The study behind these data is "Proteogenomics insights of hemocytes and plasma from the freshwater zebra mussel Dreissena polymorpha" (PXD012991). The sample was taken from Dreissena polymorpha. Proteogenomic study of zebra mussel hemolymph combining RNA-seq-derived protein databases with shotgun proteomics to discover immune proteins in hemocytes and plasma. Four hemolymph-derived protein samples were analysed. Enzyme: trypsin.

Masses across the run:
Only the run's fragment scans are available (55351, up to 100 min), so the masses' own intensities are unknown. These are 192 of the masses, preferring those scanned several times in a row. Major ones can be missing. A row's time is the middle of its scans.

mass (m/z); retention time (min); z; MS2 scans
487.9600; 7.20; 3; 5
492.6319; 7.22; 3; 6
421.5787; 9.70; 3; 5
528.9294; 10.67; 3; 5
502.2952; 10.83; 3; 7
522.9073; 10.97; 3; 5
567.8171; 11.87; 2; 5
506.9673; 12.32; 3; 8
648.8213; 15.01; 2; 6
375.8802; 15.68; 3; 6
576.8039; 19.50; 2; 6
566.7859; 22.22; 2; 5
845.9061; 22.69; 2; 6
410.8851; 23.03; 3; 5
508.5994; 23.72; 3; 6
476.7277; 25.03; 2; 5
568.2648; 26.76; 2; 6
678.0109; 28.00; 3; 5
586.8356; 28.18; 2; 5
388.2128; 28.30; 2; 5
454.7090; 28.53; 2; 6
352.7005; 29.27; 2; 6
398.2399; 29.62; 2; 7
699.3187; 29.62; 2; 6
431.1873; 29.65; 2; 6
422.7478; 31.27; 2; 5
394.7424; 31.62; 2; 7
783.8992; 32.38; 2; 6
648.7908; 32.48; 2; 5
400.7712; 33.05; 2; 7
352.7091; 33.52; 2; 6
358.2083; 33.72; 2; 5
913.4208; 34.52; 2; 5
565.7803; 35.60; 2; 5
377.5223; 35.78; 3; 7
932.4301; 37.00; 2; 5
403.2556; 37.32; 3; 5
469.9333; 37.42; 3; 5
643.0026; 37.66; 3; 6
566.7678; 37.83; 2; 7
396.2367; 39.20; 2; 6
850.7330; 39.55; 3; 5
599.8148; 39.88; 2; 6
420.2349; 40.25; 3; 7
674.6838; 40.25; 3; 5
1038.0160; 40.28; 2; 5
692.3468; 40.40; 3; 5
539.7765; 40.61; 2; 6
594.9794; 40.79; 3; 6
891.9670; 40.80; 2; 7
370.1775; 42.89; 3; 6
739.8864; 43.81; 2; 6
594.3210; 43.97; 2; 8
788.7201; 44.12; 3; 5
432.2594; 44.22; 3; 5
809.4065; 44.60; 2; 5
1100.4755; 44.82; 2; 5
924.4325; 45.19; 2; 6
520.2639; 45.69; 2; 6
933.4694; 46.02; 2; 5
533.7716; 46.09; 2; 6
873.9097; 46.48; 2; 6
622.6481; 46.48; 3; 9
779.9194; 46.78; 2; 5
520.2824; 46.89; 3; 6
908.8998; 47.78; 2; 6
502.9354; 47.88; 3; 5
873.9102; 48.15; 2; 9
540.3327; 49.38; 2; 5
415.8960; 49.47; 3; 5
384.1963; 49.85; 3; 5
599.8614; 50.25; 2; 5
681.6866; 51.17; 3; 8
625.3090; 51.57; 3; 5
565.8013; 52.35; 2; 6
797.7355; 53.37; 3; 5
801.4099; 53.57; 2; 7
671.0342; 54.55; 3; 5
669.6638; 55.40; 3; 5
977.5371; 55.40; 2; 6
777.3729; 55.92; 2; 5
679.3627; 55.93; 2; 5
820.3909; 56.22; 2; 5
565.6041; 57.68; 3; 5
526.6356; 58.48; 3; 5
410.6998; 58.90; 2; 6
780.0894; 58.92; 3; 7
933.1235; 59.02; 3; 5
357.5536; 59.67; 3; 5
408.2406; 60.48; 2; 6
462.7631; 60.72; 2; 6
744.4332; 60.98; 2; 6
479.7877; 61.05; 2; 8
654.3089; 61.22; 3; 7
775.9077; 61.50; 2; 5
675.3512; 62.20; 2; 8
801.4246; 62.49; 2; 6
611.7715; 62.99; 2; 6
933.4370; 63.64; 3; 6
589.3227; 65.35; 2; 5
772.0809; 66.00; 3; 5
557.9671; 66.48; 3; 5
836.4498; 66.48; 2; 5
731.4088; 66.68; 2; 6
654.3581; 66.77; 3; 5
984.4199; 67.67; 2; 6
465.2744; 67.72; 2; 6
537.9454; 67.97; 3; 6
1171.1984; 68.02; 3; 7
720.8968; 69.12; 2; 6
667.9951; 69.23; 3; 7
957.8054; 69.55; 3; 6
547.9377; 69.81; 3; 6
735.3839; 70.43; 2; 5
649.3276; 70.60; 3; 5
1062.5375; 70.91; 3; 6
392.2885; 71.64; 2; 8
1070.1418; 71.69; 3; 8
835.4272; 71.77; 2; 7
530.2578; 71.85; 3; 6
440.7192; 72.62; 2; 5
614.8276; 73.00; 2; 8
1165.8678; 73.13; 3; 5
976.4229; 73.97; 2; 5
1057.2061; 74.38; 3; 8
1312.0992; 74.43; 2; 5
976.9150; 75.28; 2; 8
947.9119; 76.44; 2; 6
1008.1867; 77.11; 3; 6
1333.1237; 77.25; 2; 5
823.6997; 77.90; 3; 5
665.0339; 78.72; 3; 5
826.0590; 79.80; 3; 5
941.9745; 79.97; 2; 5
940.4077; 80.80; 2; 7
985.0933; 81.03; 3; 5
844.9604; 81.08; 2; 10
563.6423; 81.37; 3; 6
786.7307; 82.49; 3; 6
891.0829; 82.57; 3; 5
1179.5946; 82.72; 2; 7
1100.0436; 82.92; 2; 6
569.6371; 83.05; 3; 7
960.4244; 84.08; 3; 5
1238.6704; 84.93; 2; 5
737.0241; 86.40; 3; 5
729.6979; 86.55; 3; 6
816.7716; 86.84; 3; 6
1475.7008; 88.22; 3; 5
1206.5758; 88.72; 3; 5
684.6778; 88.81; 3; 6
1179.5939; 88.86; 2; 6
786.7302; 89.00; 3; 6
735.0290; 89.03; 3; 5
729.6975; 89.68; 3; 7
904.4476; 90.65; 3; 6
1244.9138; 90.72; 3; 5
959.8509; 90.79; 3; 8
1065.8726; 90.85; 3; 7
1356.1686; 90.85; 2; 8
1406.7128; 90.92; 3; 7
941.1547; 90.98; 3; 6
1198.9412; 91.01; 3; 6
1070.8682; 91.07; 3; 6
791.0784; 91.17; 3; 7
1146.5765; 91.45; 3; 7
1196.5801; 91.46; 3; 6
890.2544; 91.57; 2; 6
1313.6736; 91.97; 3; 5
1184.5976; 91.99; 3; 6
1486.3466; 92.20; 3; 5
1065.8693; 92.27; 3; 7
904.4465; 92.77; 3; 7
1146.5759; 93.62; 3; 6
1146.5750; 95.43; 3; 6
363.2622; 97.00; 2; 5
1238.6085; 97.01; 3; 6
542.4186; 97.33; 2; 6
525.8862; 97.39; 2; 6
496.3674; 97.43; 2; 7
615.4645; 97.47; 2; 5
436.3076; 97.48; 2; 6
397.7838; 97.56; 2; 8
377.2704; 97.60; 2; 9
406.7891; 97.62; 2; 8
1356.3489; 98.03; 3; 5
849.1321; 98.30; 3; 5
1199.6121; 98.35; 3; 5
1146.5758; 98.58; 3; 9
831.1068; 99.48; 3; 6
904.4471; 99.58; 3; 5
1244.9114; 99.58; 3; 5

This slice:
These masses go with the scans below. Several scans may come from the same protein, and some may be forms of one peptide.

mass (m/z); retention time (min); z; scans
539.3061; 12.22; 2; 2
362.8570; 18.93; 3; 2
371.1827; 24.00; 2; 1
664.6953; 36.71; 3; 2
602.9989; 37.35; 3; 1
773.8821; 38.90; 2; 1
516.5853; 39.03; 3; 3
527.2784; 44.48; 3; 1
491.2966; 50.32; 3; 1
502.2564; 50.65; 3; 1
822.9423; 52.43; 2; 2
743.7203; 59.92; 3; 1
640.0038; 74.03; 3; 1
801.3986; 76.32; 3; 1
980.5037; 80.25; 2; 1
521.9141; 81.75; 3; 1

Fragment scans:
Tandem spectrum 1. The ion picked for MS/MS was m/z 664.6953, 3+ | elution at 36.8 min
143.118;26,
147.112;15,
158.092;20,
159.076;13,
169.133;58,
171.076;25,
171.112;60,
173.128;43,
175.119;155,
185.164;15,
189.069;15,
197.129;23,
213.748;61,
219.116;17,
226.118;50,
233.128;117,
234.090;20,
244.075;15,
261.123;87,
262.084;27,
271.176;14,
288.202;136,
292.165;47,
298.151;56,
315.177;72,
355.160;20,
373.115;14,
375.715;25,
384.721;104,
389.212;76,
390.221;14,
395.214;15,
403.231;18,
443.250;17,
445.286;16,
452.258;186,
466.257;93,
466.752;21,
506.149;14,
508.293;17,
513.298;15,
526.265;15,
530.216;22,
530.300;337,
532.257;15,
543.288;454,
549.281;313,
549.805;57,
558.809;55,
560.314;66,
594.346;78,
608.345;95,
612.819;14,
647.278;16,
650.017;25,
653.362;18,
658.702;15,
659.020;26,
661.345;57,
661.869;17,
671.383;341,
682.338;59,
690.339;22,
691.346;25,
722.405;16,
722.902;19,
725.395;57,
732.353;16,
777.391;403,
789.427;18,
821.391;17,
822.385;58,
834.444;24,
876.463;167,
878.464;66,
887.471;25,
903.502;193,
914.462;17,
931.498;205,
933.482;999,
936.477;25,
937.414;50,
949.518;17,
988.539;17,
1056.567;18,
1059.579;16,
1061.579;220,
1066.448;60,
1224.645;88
Explained peaks: 175.119 is y1 +R, 288.202 is y2 +L, 549.281 is y4 +C[Carbamidomethyl]T, 777.391 is y6 +ID, 876.463 is y7 +V, 933.482 is y8 +G, 1061.579 is y9 +K, 1224.645 is y10 +Y, 612.819 is y10^2+, 661.345 is y11^2+ +P, 725.395 is y12^2+ +K, 159.076 is b2 +TG, 315.177 is b3 +R, 158.092 is b3^2+, 543.288 is b5 +LD, 671.383 is b6 +K, 384.721 is b7^2+ +P, 931.498 is b8 +Y, 466.257 is b8^2+, 530.300 is b9^2+ +K, 558.809 is b10^2+ +G, 608.345 is b11^2+ +V, 722.405 is b13^2+ +ID, 271.176 is y2-NH3, 532.257 is y4-NH3, 647.278 is y5-NH3, 298.151 is b3-NH3, 526.265 is b5-NH3, 375.715 is b7-H2O^2+, 914.462 is b8-NH3, 549.805 is b10-H2O^2+, 903.502 is a8, 659.020 is p-NH3^3+, 233.128 is internal PY-CO, 234.090 is internal C[Carbamidomethyl]T-CO, 244.075 is internal C[Carbamidomethyl]T-H2O, 261.123 is internal PY, 262.084 is internal C[Carbamidomethyl]T, 292.165 is internal YK, 722.902 is b13^2+ iso1
First choice: TGRLDKPYKGVIDC[Carbamidomethyl]TLR
Match probability: 99%

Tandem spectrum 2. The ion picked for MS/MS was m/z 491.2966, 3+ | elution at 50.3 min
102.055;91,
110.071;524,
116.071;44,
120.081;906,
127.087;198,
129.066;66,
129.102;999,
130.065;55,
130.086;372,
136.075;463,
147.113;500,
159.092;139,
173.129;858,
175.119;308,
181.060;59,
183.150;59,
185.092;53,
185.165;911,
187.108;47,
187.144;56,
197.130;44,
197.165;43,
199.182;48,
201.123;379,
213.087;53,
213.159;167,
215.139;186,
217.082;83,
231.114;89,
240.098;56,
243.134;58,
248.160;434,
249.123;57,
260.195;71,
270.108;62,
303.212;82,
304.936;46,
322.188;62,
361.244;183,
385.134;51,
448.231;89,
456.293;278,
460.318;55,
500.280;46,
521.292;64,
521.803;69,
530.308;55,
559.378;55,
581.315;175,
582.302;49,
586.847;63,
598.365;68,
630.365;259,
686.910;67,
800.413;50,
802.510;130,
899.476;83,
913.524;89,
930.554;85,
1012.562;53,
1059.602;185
Explained peaks: 147.113 is y1 +K, 248.160 is y2 +T, 361.244 is y3 +L, 460.318 is y4 +V, 559.378 is y5 +V, 802.510 is y7 +DK, 930.554 is y8 +Q, 1059.602 is y9 +E, 530.308 is y9^2+, 586.847 is y10^2+ +L, 630.365 is y11^2+ +S, 686.910 is y12^2+ +L, 213.159 is b2 +VL, 1012.562 is b9, 129.102 is y1-H2O, 130.086 is y1-NH3, 116.071 is y2-NH3^2+, 913.524 is y8-NH3, 521.292 is y9-H2O^2+, 521.803 is y9-NH3^2+, 185.165 is a2, 102.055 is imm. E
First choice: VLSLEQDKVVLTK
Match probability: 99%

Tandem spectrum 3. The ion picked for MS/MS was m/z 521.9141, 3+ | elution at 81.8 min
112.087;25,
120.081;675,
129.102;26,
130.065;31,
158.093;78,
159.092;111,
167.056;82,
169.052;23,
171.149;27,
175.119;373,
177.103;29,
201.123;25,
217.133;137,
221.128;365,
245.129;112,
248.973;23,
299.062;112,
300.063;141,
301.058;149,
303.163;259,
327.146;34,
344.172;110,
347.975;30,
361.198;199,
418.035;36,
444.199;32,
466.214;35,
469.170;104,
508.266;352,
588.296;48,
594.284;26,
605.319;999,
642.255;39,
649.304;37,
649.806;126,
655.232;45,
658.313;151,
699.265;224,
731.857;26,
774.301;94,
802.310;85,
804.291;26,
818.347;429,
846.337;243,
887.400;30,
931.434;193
Explained peaks: 175.119 is y1 +R, 361.198 is y2 +W, 508.266 is y3 +F, 605.319 is y4 +P, 303.163 is y4^2+, 594.284 is y9^2+, 658.313 is y10^2+ +Q, 642.255 is b5, 699.265 is b6 +G, 846.337 is b7 +F, 158.093 is y1-NH3, 344.172 is y2-NH3, 588.296 is y4-NH3, 649.304 is y10-H2O^2+, 649.806 is y10-NH3^2+, 221.128 is a2, 818.347 is a7, 217.133 is internal PF-CO, 245.129 is internal PF, 112.087 is imm. R-NH3, 120.081 is imm. F, 159.092 is imm. W
First choice: TFQNEGFLPFWR with a sodium ion in place of a proton (+21.982 Da); the site is not settled
Match probability: 90%

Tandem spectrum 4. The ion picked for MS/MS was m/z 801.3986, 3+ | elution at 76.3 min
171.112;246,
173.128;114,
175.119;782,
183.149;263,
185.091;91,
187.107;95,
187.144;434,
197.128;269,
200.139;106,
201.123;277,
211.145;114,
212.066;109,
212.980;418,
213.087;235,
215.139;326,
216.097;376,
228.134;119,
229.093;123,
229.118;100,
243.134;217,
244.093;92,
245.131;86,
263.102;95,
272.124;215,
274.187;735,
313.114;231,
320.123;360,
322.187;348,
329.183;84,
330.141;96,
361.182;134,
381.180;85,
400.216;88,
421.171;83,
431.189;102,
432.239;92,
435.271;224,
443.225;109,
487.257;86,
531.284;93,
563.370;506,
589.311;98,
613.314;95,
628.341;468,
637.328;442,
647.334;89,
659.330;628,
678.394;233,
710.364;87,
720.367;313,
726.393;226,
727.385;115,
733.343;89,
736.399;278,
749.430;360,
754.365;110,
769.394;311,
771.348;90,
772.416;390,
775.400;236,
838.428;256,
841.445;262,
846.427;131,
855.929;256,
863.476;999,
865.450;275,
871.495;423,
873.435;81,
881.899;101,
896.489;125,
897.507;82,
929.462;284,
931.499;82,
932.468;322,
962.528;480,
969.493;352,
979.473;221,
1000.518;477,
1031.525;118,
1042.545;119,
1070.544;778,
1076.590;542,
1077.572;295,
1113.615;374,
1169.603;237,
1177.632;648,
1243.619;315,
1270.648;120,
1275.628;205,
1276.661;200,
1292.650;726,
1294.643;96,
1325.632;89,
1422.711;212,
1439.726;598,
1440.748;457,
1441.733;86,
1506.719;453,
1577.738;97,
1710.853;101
Explained peaks: 175.119 is y1 +R, 322.187 is y2 +F, 435.271 is y3 +L, 563.370 is y4 +K, 678.394 is y5 +D, 749.430 is y6 +A, 863.476 is y7 +N, 432.239 is y7^2+, 962.528 is y8 +V, 1076.590 is y9 +N, 1177.632 is y10 +T, 589.311 is y10^2+, 1292.650 is y11 +D, 1439.726 is y12 +F, 720.367 is y12^2+, 1710.853 is y15 +GDV, 855.929 is y15^2+, 929.462 is y16^2+ +F, 215.139 is b2 +LT, 329.183 is b3 +N, 443.225 is b4 +N, 1275.628 is y11-NH3, 1422.711 is y12-NH3, 197.128 is b2-H2O, 187.144 is a2, 272.124 is internal GDV, 320.123 is internal FGD, 330.141 is internal TNN, 421.171 is internal TFGD, 431.189 is internal TNNT
First choice: LTNNTFGDVFDTNVNADKLFR selected as M+1
Match probability: 99%

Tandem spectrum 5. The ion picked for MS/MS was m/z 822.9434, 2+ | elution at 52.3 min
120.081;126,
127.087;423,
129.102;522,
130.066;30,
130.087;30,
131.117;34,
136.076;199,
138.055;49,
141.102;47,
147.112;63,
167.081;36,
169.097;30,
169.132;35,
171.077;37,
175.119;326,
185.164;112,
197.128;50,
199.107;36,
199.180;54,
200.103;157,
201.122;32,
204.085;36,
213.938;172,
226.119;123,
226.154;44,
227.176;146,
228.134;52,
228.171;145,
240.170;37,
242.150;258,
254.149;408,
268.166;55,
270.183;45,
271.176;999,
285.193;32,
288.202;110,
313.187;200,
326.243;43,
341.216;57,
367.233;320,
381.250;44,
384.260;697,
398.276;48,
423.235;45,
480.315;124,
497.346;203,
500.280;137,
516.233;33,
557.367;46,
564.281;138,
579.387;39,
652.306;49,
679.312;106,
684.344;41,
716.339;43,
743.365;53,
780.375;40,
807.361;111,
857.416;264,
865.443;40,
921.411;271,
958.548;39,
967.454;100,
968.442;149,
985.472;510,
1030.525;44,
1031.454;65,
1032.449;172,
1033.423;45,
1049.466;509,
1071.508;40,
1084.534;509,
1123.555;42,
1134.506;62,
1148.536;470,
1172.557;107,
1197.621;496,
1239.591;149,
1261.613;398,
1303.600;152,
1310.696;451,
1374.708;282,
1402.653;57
Explained peaks: 175.119 is y1 +R, 288.202 is y2 +I, 564.281 is y4 +EM[Oxidation], 679.312 is y5 +D, 807.361 is y6 +Q, 921.411 is y7 +N, 1049.466 is y8 +Q, 1148.536 is y9 +V, 1261.613 is y10 +L, 1374.708 is y11 +L, 271.176 is b2 +VK[Carbamyl], 384.260 is b3 +L, 497.346 is b4 +L, 500.280 is y4-CH4SO, 743.365 is y6-CH4SO, 857.416 is y7-CH4SO, 985.472 is y8-CH4SO, 1031.454 is y8-H2O, 1032.449 is y8-NH3, 516.233 is y8-H2O^2+, 1084.534 is y9-CH4SO, 1197.621 is y10-CH4SO, 254.149 is b2-NH3, 367.233 is b3-NH3, 480.315 is b4-NH3, 579.387 is b5-NH3, 199.180 is internal LL-CO, 227.176 is internal LL, 228.134 is internal VQ, 285.193 is internal K[Carbamyl]L, 326.243 is internal LLV, 341.216 is internal LVQ, 398.276 is internal K[Carbamyl]LL
First choice: VK[Carbamyl]LLVQNQDEM[Oxidation]IR
Match probability: 80%
Other possibilities: [Carbamyl]-VKLLVQNQDEM[Oxidation]IR [5%]

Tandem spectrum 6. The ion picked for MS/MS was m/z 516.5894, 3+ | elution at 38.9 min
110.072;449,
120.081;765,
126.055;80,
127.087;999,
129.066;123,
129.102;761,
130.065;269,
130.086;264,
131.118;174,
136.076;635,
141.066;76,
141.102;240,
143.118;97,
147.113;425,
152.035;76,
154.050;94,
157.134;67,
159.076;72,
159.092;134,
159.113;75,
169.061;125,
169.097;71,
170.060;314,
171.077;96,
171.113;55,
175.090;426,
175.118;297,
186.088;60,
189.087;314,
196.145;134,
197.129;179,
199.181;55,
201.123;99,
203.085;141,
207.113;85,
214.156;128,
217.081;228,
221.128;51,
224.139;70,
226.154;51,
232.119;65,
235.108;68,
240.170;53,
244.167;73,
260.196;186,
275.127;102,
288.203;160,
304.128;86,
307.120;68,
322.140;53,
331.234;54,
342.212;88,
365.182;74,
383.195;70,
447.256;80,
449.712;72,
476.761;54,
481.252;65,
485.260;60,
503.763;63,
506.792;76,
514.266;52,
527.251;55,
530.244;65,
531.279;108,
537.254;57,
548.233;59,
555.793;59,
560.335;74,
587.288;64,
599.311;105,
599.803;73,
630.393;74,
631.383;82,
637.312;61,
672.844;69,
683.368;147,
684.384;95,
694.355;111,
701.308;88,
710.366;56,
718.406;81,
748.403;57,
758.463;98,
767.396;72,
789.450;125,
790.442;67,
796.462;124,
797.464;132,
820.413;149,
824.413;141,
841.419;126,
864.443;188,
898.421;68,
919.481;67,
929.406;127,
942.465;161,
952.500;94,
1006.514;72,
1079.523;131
Explained peaks: 147.113 is y1 +K, 260.196 is y2 +L, 331.234 is y3 +A, 710.366 is y6 +ESY, 824.413 is y7 +N, 952.500 is y8 +K, 476.761 is y8^2+, 555.793 is y10^2+ +SA, 599.311 is y11^2+ +S, 672.844 is y12^2+ +F, 203.085 is b2 +AM, 129.102 is y1-H2O, 130.086 is y1-NH3, 1006.514 is y9-NH3, 503.763 is y9-NH3^2+, 175.090 is a2, 304.128 is internal FSS-H2O, 322.140 is internal FSS, 120.081 is imm. F, 136.076 is imm. Y
First choice: AMFSSAKNESYALK selected as M+1
Match probability: 99%

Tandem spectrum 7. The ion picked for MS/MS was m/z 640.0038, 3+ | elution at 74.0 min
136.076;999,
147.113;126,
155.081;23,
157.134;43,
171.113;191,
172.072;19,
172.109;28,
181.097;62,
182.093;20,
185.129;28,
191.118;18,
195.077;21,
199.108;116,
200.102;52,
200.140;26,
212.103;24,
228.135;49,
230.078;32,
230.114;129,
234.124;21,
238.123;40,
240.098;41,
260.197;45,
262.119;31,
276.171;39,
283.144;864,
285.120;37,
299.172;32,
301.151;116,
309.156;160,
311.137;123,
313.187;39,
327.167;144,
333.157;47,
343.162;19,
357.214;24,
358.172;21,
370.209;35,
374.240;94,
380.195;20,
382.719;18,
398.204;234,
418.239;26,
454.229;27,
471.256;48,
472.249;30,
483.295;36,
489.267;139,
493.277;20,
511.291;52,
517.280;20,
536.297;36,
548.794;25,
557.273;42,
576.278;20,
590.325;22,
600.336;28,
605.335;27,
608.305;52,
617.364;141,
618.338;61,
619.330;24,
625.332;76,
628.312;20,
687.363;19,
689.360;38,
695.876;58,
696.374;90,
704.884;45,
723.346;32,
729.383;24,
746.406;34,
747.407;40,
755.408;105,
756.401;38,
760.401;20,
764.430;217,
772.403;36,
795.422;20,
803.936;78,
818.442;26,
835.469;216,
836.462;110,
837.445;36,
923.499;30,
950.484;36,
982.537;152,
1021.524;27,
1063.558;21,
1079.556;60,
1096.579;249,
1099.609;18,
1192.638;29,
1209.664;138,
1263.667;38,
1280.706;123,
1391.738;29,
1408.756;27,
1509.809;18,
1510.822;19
Explained peaks: 147.113 is y1 +K, 260.197 is y2 +I, 374.240 is y3 +N, 489.267 is y4 +D, 617.364 is y5 +K, 764.430 is y6 +F, 382.719 is y6^2+, 835.469 is y7 +A, 418.239 is y7^2+, 982.537 is y8 +F, 1096.579 is y9 +N, 548.794 is y9^2+, 1209.664 is y10 +L, 605.335 is y10^2+, 1280.706 is y11 +A, 1408.756 is y12 +Q, 704.884 is y12^2+, 1509.809 is y13 +T, 755.408 is y13^2+, 803.936 is y14^2+ +P, 311.137 is b2 +YF, 357.214 is y3-NH3, 471.256 is y4-H2O, 600.336 is y5-NH3, 747.407 is y6-NH3, 818.442 is y7-NH3, 1079.556 is y9-NH3, 1192.638 is y10-NH3, 1263.667 is y11-NH3, 1391.738 is y12-NH3, 695.876 is y12-H2O^2+, 696.374 is y12-NH3^2+, 795.422 is y14-NH3^2+, 283.144 is a2, 380.195 is a3, 157.134 is internal AL-CO, 171.113 is internal PT-CO, 172.109 is internal QA-CO, 181.097 is internal PT-H2O, 185.129 is internal AL, 199.108 is internal PT, 200.102 is internal QA, 200.140 is internal LN-CO, 212.103 is internal TQ-H2O, 228.135 is internal LN, 230.078 is internal DN, 230.114 is internal TQ, 234.124 is internal NF-CO, 262.119 is internal NF, 276.171 is internal FK, 299.172 is internal ALN, 301.151 is internal TQA, 309.156 is internal PTQ-H2O, 313.187 is internal QAL, 327.167 is internal PTQ, 333.157 is internal NFA, 343.162 is internal DNI, 358.172 is internal KDN, 398.204 is internal PTQA, 511.291 is internal PTQAL, 625.332 is internal PTQALN, 136.076 is imm. Y, 1510.822 is y13 iso1
First choice: YFPTQALNFAFKDNIK selected as M+1
Match probability: 99%

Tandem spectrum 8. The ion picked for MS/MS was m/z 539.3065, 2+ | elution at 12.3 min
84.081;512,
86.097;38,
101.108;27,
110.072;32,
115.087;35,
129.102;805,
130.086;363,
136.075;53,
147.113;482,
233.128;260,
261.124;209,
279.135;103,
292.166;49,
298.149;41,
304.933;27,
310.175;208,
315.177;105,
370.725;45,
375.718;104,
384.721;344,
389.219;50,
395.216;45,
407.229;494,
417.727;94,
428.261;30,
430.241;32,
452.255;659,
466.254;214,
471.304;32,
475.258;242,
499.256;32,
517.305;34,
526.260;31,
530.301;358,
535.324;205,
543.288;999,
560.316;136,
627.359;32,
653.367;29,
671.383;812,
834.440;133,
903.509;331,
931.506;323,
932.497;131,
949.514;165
Against scan 1, this peptide measures about 914.47 Da lighter. Shared peaks include scan 1's b3, b5, b6, b7^2+, b8 and b8^2+. Shifted by that mass: scan 1's y9 to 147.113 (y1 here), y10 to 310.175 (y2 here).
Explained peaks: 147.113 is y1 +K, 310.175 is y2 +Y, 407.229 is y3 +P, 535.324 is y4 +K, 315.177 is b3 +TGR, 428.261 is b4 +L, 543.288 is b5 +D, 671.383 is b6 +K, 384.721 is b7^2+ +P, 931.506 is b8 +Y, 466.254 is b8^2+, 129.102 is y1-H2O, 130.086 is y1-NH3, 292.166 is y2-H2O, 389.219 is y3-H2O, 298.149 is b3-NH3, 526.260 is b5-NH3, 653.367 is b6-H2O, 375.718 is b7-H2O^2+, 903.509 is a8, 530.301 is p-H2O^2+, 233.128 is internal PY-CO, 261.124 is internal PY, 84.081 is imm. K-NH3, 86.097 is imm. L/I, 101.108 is imm. K, 136.075 is imm. Y
First choice: TGRLDKPYK
Match probability: 99%

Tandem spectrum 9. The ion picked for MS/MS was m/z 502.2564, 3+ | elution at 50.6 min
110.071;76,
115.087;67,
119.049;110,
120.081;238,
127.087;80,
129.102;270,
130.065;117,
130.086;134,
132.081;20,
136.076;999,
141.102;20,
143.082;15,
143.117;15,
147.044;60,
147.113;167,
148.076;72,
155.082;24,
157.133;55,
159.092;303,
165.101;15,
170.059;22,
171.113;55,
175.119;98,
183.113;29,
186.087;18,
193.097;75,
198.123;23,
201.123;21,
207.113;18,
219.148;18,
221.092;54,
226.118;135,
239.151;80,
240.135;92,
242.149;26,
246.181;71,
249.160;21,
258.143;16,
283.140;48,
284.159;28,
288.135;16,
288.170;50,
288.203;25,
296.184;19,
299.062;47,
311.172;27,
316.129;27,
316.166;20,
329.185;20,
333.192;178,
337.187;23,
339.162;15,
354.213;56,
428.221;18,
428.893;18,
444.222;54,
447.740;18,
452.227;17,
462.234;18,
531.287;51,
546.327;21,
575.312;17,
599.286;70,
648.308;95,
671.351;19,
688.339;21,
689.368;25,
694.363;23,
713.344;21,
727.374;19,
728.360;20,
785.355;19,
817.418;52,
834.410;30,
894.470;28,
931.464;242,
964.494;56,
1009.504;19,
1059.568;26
Explained peaks: 147.113 is y1 +K, 333.192 is y2 +W, 462.234 is y3 +E, 648.308 is y4 +W, 834.410 is y6 +SV, 931.464 is y7 +P, 1059.568 is y8 +K, 428.893 is y10^3+ +PQ, 221.092 is b2 +YG, 671.351 is b6, 129.102 is y1-H2O, 130.086 is y1-NH3, 316.166 is y2-NH3, 444.222 is y3-H2O, 193.097 is a2, 127.087 is internal GP-CO, 155.082 is internal GP, 198.123 is internal PQ-CO, 226.118 is internal PQ, 283.140 is internal GPQ, 284.159 is internal PSV, 288.135 is internal WE-CO, 316.129 is internal WE, 354.213 is internal PQK, 599.286 is internal PSVWE, 785.355 is internal PSVWEW, 136.076 is imm. Y, 159.092 is imm. W
First choice: YGPQKPSVWEWK
Match probability: 99%

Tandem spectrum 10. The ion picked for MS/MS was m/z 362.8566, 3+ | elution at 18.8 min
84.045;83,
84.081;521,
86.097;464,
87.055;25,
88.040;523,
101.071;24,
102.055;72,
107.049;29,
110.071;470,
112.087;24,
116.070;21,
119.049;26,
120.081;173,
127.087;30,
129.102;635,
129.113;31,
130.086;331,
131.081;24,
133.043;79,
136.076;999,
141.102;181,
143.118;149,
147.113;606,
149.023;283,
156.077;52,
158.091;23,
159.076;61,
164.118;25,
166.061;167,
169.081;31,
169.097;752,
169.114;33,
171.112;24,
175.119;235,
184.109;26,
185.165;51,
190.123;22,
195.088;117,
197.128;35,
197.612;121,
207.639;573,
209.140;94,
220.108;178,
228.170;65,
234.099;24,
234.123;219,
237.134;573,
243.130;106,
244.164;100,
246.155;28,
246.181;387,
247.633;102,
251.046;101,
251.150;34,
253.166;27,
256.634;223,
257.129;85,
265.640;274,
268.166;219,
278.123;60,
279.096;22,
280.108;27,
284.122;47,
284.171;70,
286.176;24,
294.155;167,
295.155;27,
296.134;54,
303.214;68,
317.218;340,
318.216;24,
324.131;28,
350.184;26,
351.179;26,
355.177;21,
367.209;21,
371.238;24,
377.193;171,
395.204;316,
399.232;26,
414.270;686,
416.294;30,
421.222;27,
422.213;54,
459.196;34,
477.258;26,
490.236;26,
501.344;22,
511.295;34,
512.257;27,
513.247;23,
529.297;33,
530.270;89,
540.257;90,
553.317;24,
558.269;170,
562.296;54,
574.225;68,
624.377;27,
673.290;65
Explained peaks: 147.113 is y1 +K, 246.181 is y2 +V, 317.218 is y3 +A, 414.270 is y4 +P, 207.639 is y4^2+, 529.297 is y5 +D, 237.134 is b2 +VH, 294.155 is b3 +G, 395.204 is b4 +T, 558.269 is b5 +Y, 673.290 is b6 +D, 129.102 is y1-H2O, 130.086 is y1-NH3, 228.170 is y2-H2O, 377.193 is b4-H2O, 540.257 is b5-H2O, 209.140 is a2, 367.209 is a4, 530.270 is a5, 131.081 is internal GT-CO, 141.102 is internal PA-CO, 143.118 is internal AV-CO, 159.076 is internal GT, 169.097 is internal PA, 171.112 is internal AV, 195.088 is internal HG, 268.166 is internal PAV, 278.123 is internal HGT-H2O, 279.096 is internal YD, 284.122 is internal DPA, 296.134 is internal HGT, 459.196 is internal HGTY, 84.081 is imm. K-NH3, 88.040 is imm. D, 110.071 is imm. H, 136.076 is imm. Y
First choice: VHGTYDPAVK
Match probability: 99%

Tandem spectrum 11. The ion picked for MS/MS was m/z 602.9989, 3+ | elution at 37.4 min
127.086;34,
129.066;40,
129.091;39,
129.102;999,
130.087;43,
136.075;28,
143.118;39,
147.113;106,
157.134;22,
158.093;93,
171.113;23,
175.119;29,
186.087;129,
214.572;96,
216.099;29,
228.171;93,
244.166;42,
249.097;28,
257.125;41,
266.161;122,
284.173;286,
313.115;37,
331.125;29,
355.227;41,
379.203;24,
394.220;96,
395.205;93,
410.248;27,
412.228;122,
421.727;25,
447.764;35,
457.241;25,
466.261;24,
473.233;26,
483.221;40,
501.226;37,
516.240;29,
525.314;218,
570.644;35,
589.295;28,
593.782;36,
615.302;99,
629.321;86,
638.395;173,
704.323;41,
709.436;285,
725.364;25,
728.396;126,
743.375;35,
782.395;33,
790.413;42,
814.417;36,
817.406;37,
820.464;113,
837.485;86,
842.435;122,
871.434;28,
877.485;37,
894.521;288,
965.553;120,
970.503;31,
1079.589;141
Explained peaks: 147.113 is y1 +K, 284.173 is y2 +H, 412.228 is y3 +Q, 525.314 is y4 +L, 638.395 is y5 +L, 709.436 is y6 +A, 355.227 is y6^2+, 837.485 is y7 +Q, 894.521 is y8 +G, 447.764 is y8^2+, 965.553 is y9 +A, 1079.589 is y10 +N, 790.413 is y16^2+, 228.171 is b2 +VK, 615.302 is b7, 728.396 is b8 +I, 842.435 is b9 +N, 421.727 is b9^2+, 457.241 is b10^2+ +A, 970.503 is b11 +G, 129.102 is y1-H2O, 130.087 is y1-NH3, 266.161 is y2-H2O, 394.220 is y3-H2O, 395.205 is y3-NH3, 820.464 is y7-NH3, 877.485 is y8-NH3, 129.066 is internal AG, 143.118 is internal GI-CO, 158.093 is internal NA-CO, 171.113 is internal GI, 186.087 is internal NA, 216.099 is internal GGT, 257.125 is internal AGQ, 331.125 is internal GGTD
First choice: VKGGTDGINAGQALLQHK
Match probability: 99%

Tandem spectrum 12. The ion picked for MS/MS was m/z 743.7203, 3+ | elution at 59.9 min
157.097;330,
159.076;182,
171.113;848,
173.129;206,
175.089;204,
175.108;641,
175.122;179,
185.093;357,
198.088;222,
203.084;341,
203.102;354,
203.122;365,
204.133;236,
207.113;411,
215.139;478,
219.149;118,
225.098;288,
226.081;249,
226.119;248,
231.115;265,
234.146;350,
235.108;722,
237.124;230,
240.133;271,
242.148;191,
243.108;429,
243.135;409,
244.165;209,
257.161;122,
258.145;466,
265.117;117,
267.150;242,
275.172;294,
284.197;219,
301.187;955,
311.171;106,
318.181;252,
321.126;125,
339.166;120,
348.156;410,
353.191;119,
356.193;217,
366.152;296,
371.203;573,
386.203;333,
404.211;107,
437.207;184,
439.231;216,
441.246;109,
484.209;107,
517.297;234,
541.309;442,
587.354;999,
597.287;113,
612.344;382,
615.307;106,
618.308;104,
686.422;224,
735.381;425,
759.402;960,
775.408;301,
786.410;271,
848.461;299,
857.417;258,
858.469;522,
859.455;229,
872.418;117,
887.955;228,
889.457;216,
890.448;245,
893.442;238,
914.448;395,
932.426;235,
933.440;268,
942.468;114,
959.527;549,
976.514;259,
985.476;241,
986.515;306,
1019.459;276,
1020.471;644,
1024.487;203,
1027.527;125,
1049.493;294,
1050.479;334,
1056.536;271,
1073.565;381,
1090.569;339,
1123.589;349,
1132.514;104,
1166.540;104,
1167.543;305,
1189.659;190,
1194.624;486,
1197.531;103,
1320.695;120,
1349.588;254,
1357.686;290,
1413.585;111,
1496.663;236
Explained peaks: 275.172 is y2 +QK, 404.211 is y3 +E, 517.297 is y4 +L, 759.402 is y6 +NQ, 858.469 is y7 +V, 959.527 is y8 +T, 1073.565 is y9 +N, 171.113 is b2 +AV, 284.197 is b3 +I, 914.448 is b8, 1027.527 is b9 +L, 735.381 is b13^2+, 257.161 is y2-H2O, 258.145 is y2-NH3, 386.203 is y3-H2O, 371.203 is y6-H2O^2+, 1056.536 is y9-NH3, 356.193 is internal LQN
First choice: AVIEEKDELQNTVNQLEQK selected as M+1
Match probability: 99%

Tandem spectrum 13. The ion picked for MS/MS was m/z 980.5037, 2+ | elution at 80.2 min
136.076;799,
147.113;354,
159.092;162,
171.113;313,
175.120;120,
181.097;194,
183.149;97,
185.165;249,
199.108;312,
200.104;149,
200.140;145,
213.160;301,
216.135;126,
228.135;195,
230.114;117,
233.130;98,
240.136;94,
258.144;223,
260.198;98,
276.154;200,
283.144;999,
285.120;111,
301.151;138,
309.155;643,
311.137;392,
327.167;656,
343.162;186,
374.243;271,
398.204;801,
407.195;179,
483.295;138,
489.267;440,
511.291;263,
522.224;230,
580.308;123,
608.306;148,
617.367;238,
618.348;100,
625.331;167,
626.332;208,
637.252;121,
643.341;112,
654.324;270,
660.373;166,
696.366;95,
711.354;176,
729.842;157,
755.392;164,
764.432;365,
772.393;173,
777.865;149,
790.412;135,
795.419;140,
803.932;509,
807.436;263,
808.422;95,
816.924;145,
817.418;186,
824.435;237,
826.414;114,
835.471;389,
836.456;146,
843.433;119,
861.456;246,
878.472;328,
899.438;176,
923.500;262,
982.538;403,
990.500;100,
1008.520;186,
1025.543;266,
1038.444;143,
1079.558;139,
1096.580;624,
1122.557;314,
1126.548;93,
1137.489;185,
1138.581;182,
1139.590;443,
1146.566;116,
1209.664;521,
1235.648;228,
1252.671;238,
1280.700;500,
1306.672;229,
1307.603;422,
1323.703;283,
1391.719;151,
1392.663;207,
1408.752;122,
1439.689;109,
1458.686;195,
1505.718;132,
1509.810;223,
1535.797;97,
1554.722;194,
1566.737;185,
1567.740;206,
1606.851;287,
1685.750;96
Explained peaks: -
First choice: unknown

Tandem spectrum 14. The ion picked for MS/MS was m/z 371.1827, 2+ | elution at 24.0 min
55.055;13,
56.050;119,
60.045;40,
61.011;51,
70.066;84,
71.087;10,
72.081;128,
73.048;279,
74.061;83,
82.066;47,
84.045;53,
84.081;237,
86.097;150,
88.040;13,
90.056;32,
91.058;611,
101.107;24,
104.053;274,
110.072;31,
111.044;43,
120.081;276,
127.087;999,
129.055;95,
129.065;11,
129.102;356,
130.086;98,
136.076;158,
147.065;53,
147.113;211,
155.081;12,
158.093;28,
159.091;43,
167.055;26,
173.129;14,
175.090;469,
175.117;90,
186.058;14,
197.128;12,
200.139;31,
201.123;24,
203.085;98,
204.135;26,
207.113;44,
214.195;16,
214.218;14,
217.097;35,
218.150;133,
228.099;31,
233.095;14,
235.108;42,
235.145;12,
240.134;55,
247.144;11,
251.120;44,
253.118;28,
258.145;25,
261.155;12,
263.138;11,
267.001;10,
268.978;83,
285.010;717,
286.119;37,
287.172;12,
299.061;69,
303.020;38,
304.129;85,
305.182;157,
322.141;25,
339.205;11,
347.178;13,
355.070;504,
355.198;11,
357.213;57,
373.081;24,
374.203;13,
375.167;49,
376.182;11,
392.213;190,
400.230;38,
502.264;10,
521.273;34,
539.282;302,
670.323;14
Explained peaks: 147.113 is y1 +K, 218.150 is y2 +A, 305.182 is y3 +S, 392.213 is y4 +S, 539.282 is y5 +F, 670.323 is y6 +M, 203.085 is b2 +AM, 129.102 is y1-H2O, 130.086 is y1-NH3, 200.139 is y2-H2O, 201.123 is y2-NH3, 287.172 is y3-H2O, 374.203 is y4-H2O, 521.273 is y5-H2O, 175.090 is a2, 304.129 is internal FSS-H2O, 322.141 is internal FSS, 60.045 is imm. S, 84.081 is imm. K-NH3, 101.107 is imm. K, 104.053 is imm. M, 120.081 is imm. F
First choice: AMFSSAK
Match probability: 99%

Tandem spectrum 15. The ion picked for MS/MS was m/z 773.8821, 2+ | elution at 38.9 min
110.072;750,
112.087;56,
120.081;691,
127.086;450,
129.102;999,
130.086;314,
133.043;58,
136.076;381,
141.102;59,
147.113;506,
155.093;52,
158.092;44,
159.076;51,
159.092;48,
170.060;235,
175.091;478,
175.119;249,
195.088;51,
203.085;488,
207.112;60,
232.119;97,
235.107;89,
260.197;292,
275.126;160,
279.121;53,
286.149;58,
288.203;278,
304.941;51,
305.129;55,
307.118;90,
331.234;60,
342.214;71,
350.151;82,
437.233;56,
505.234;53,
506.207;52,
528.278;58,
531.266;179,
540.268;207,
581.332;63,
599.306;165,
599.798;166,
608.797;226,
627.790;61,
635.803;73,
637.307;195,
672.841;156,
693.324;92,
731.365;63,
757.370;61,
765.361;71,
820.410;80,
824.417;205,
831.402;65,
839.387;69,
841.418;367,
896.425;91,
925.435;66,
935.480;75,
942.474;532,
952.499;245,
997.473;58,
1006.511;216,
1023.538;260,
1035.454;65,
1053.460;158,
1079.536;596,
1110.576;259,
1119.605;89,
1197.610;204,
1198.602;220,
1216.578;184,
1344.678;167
Compared with scan 14, this peptide measures about 805.40 Da heavier. Recurring here: that scan's b2 and y1. Moved by the same mass: that scan's y2 to 1023.538 (y9 here), y3 to 1110.576 (y10 here), y4 to 1197.610 (y11 here), y5 to 1344.678 (y12 here).
Explained peaks: 147.113 is y1 +K, 260.197 is y2 +L, 331.234 is y3 +A, 581.332 is y5 +SY, 824.417 is y7 +NE, 952.499 is y8 +K, 1023.538 is y9 +A, 1110.576 is y10 +S, 1197.610 is y11 +S, 599.306 is y11^2+, 1344.678 is y12 +F, 672.841 is y12^2+, 203.085 is b2 +AM, 350.151 is b3 +F, 1053.460 is b10, 129.102 is y1-H2O, 130.086 is y1-NH3, 935.480 is y8-NH3, 1006.511 is y9-NH3, 506.207 is b5-H2O, 1035.454 is b10-H2O, 175.091 is a2, 765.361 is p-NH3^2+, 159.076 is internal SA, 207.112 is internal FS-CO, 235.107 is internal FS, 120.081 is imm. F, 136.076 is imm. Y
First choice: AMFSSAKNESYALK
Match probability: 99%

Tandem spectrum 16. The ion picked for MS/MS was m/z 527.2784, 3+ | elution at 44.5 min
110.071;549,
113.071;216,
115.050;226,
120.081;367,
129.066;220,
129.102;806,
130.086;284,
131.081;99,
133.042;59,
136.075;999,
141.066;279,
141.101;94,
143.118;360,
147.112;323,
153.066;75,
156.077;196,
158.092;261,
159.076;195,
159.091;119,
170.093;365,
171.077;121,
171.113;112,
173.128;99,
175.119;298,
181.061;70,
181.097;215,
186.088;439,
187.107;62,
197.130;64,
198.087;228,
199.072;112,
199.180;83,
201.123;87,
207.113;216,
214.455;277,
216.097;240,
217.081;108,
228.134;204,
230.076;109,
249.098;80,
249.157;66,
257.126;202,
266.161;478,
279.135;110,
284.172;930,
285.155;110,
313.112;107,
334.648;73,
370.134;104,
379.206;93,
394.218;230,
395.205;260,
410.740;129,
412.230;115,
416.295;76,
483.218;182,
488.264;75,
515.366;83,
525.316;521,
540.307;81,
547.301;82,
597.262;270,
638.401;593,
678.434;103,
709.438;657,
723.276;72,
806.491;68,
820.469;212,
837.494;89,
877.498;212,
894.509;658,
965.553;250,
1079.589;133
Compared with scan 11, this peptide measures about 227.16 Da lighter. Recurring here: that scan's y3, y4, y5, y6, y7, y8, y9 and y10.
Explained peaks: 147.112 is y1 +K, 284.172 is y2 +H, 412.230 is y3 +Q, 525.316 is y4 +L, 638.401 is y5 +L, 709.438 is y6 +A, 837.494 is y7 +Q, 894.509 is y8 +G, 965.553 is y9 +A, 1079.589 is y10 +N, 540.307 is y10^2+, 115.050 is b2 +GG, 216.097 is b3 +T, 129.102 is y1-H2O, 130.086 is y1-NH3, 266.161 is y2-H2O, 394.218 is y3-H2O, 395.205 is y3-NH3, 820.469 is y7-NH3, 410.740 is y7-NH3^2+, 877.498 is y8-NH3, 198.087 is b3-H2O, 313.112 is b4-H2O, 370.134 is b5-H2O, 483.218 is b6-H2O, 597.262 is b7-H2O, 129.066 is internal AG, 131.081 is internal GT-CO, 141.066 is internal GT-H2O, 143.118 is internal GI-CO, 158.092 is internal NA-CO, 159.076 is internal GT, 171.113 is internal GI, 186.088 is internal NA, 199.072 is internal TD-H2O, 217.081 is internal TD, 228.134 is internal IN, 257.126 is internal AGQ, 285.155 is internal GIN, 379.206 is internal LQH, 110.071 is imm. H
First choice: GGTDGINAGQALLQHK
Match probability: 99%

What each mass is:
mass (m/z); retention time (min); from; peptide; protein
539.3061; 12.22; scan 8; TGRLDKPYK; ADP/ATP translocase (A0A9D4RBM8)
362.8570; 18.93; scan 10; VHGTYDPAVK; Uncharacterized protein (A0A9D4LSK1)
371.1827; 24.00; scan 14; AMFSSAK; ADP/ATP translocase (A0A9D4RBM8)
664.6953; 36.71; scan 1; TGRLDKPYKGVIDC[Carbamidomethyl]TLR; ADP/ATP translocase (A0A9D4RBM8)
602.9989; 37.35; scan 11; VKGGTDGINAGQALLQHK; Vacuolar proton pump subunit B (A0A9D4EXM6)
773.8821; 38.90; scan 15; AMFSSAKNESYALK; ADP/ATP translocase (A0A9D4RBM8)
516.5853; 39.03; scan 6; AMFSSAKNESYALK selected as M+1; ADP/ATP translocase (A0A9D4RBM8)
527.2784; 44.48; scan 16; GGTDGINAGQALLQHK; Vacuolar proton pump subunit B (A0A9D4EXM6)
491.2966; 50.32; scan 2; VLSLEQDKVVLTK; peptidylprolyl isomerase (A0A9D4FI06)
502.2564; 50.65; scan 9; YGPQKPSVWEWK; Uncharacterized protein (A0A9D4LSK1)
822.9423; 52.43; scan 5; VK[Carbamyl]LLVQNQDEM[Oxidation]IR (site uncertain); ADP/ATP translocase (A0A9D4RBM8)
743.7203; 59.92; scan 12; AVIEEKDELQNTVNQLEQK selected as M+1; peptidylprolyl isomerase (A0A9D4FI06)
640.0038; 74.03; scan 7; YFPTQALNFAFKDNIK selected as M+1; ADP/ATP translocase (A0A9D4RBM8)
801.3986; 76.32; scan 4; LTNNTFGDVFDTNVNADKLFR selected as M+1; peptidylprolyl isomerase (A0A9D4FI06)
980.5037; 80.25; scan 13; unknown; -
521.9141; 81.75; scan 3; TFQNEGFLPFWR, carrying a sodium ion in place of a proton (+21.982 Da) at an undetermined site; ADP/ATP translocase (A0A9D4RBM8)

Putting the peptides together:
- Scans 1, 3, 5, 6, 7, 8, 14 and 15: 7 peptides of ADP/ATP translocase (DPMN_023716, A0A9D4RBM8). These scans cover residues 38-79 and 88-117 of its 310 residues.
- Scans 2, 4 and 12: 3 peptides of peptidylprolyl isomerase (DPMN_150611, A0A9D4FI06). These scans cover residues 198-218, 612-624 and 807-825 of its 948 residues.
- Scans 9 and 10: 2 peptides of Uncharacterized protein (DPMN_026087, A0A9D4LSK1). These scans cover residues 41-62 of its 142 residues.
- Scans 11 and 16: 2 peptides of Vacuolar proton pump subunit B (DPMN_165853, A0A9D4EXM6). These scans cover residues 7-24 of its 522 residues.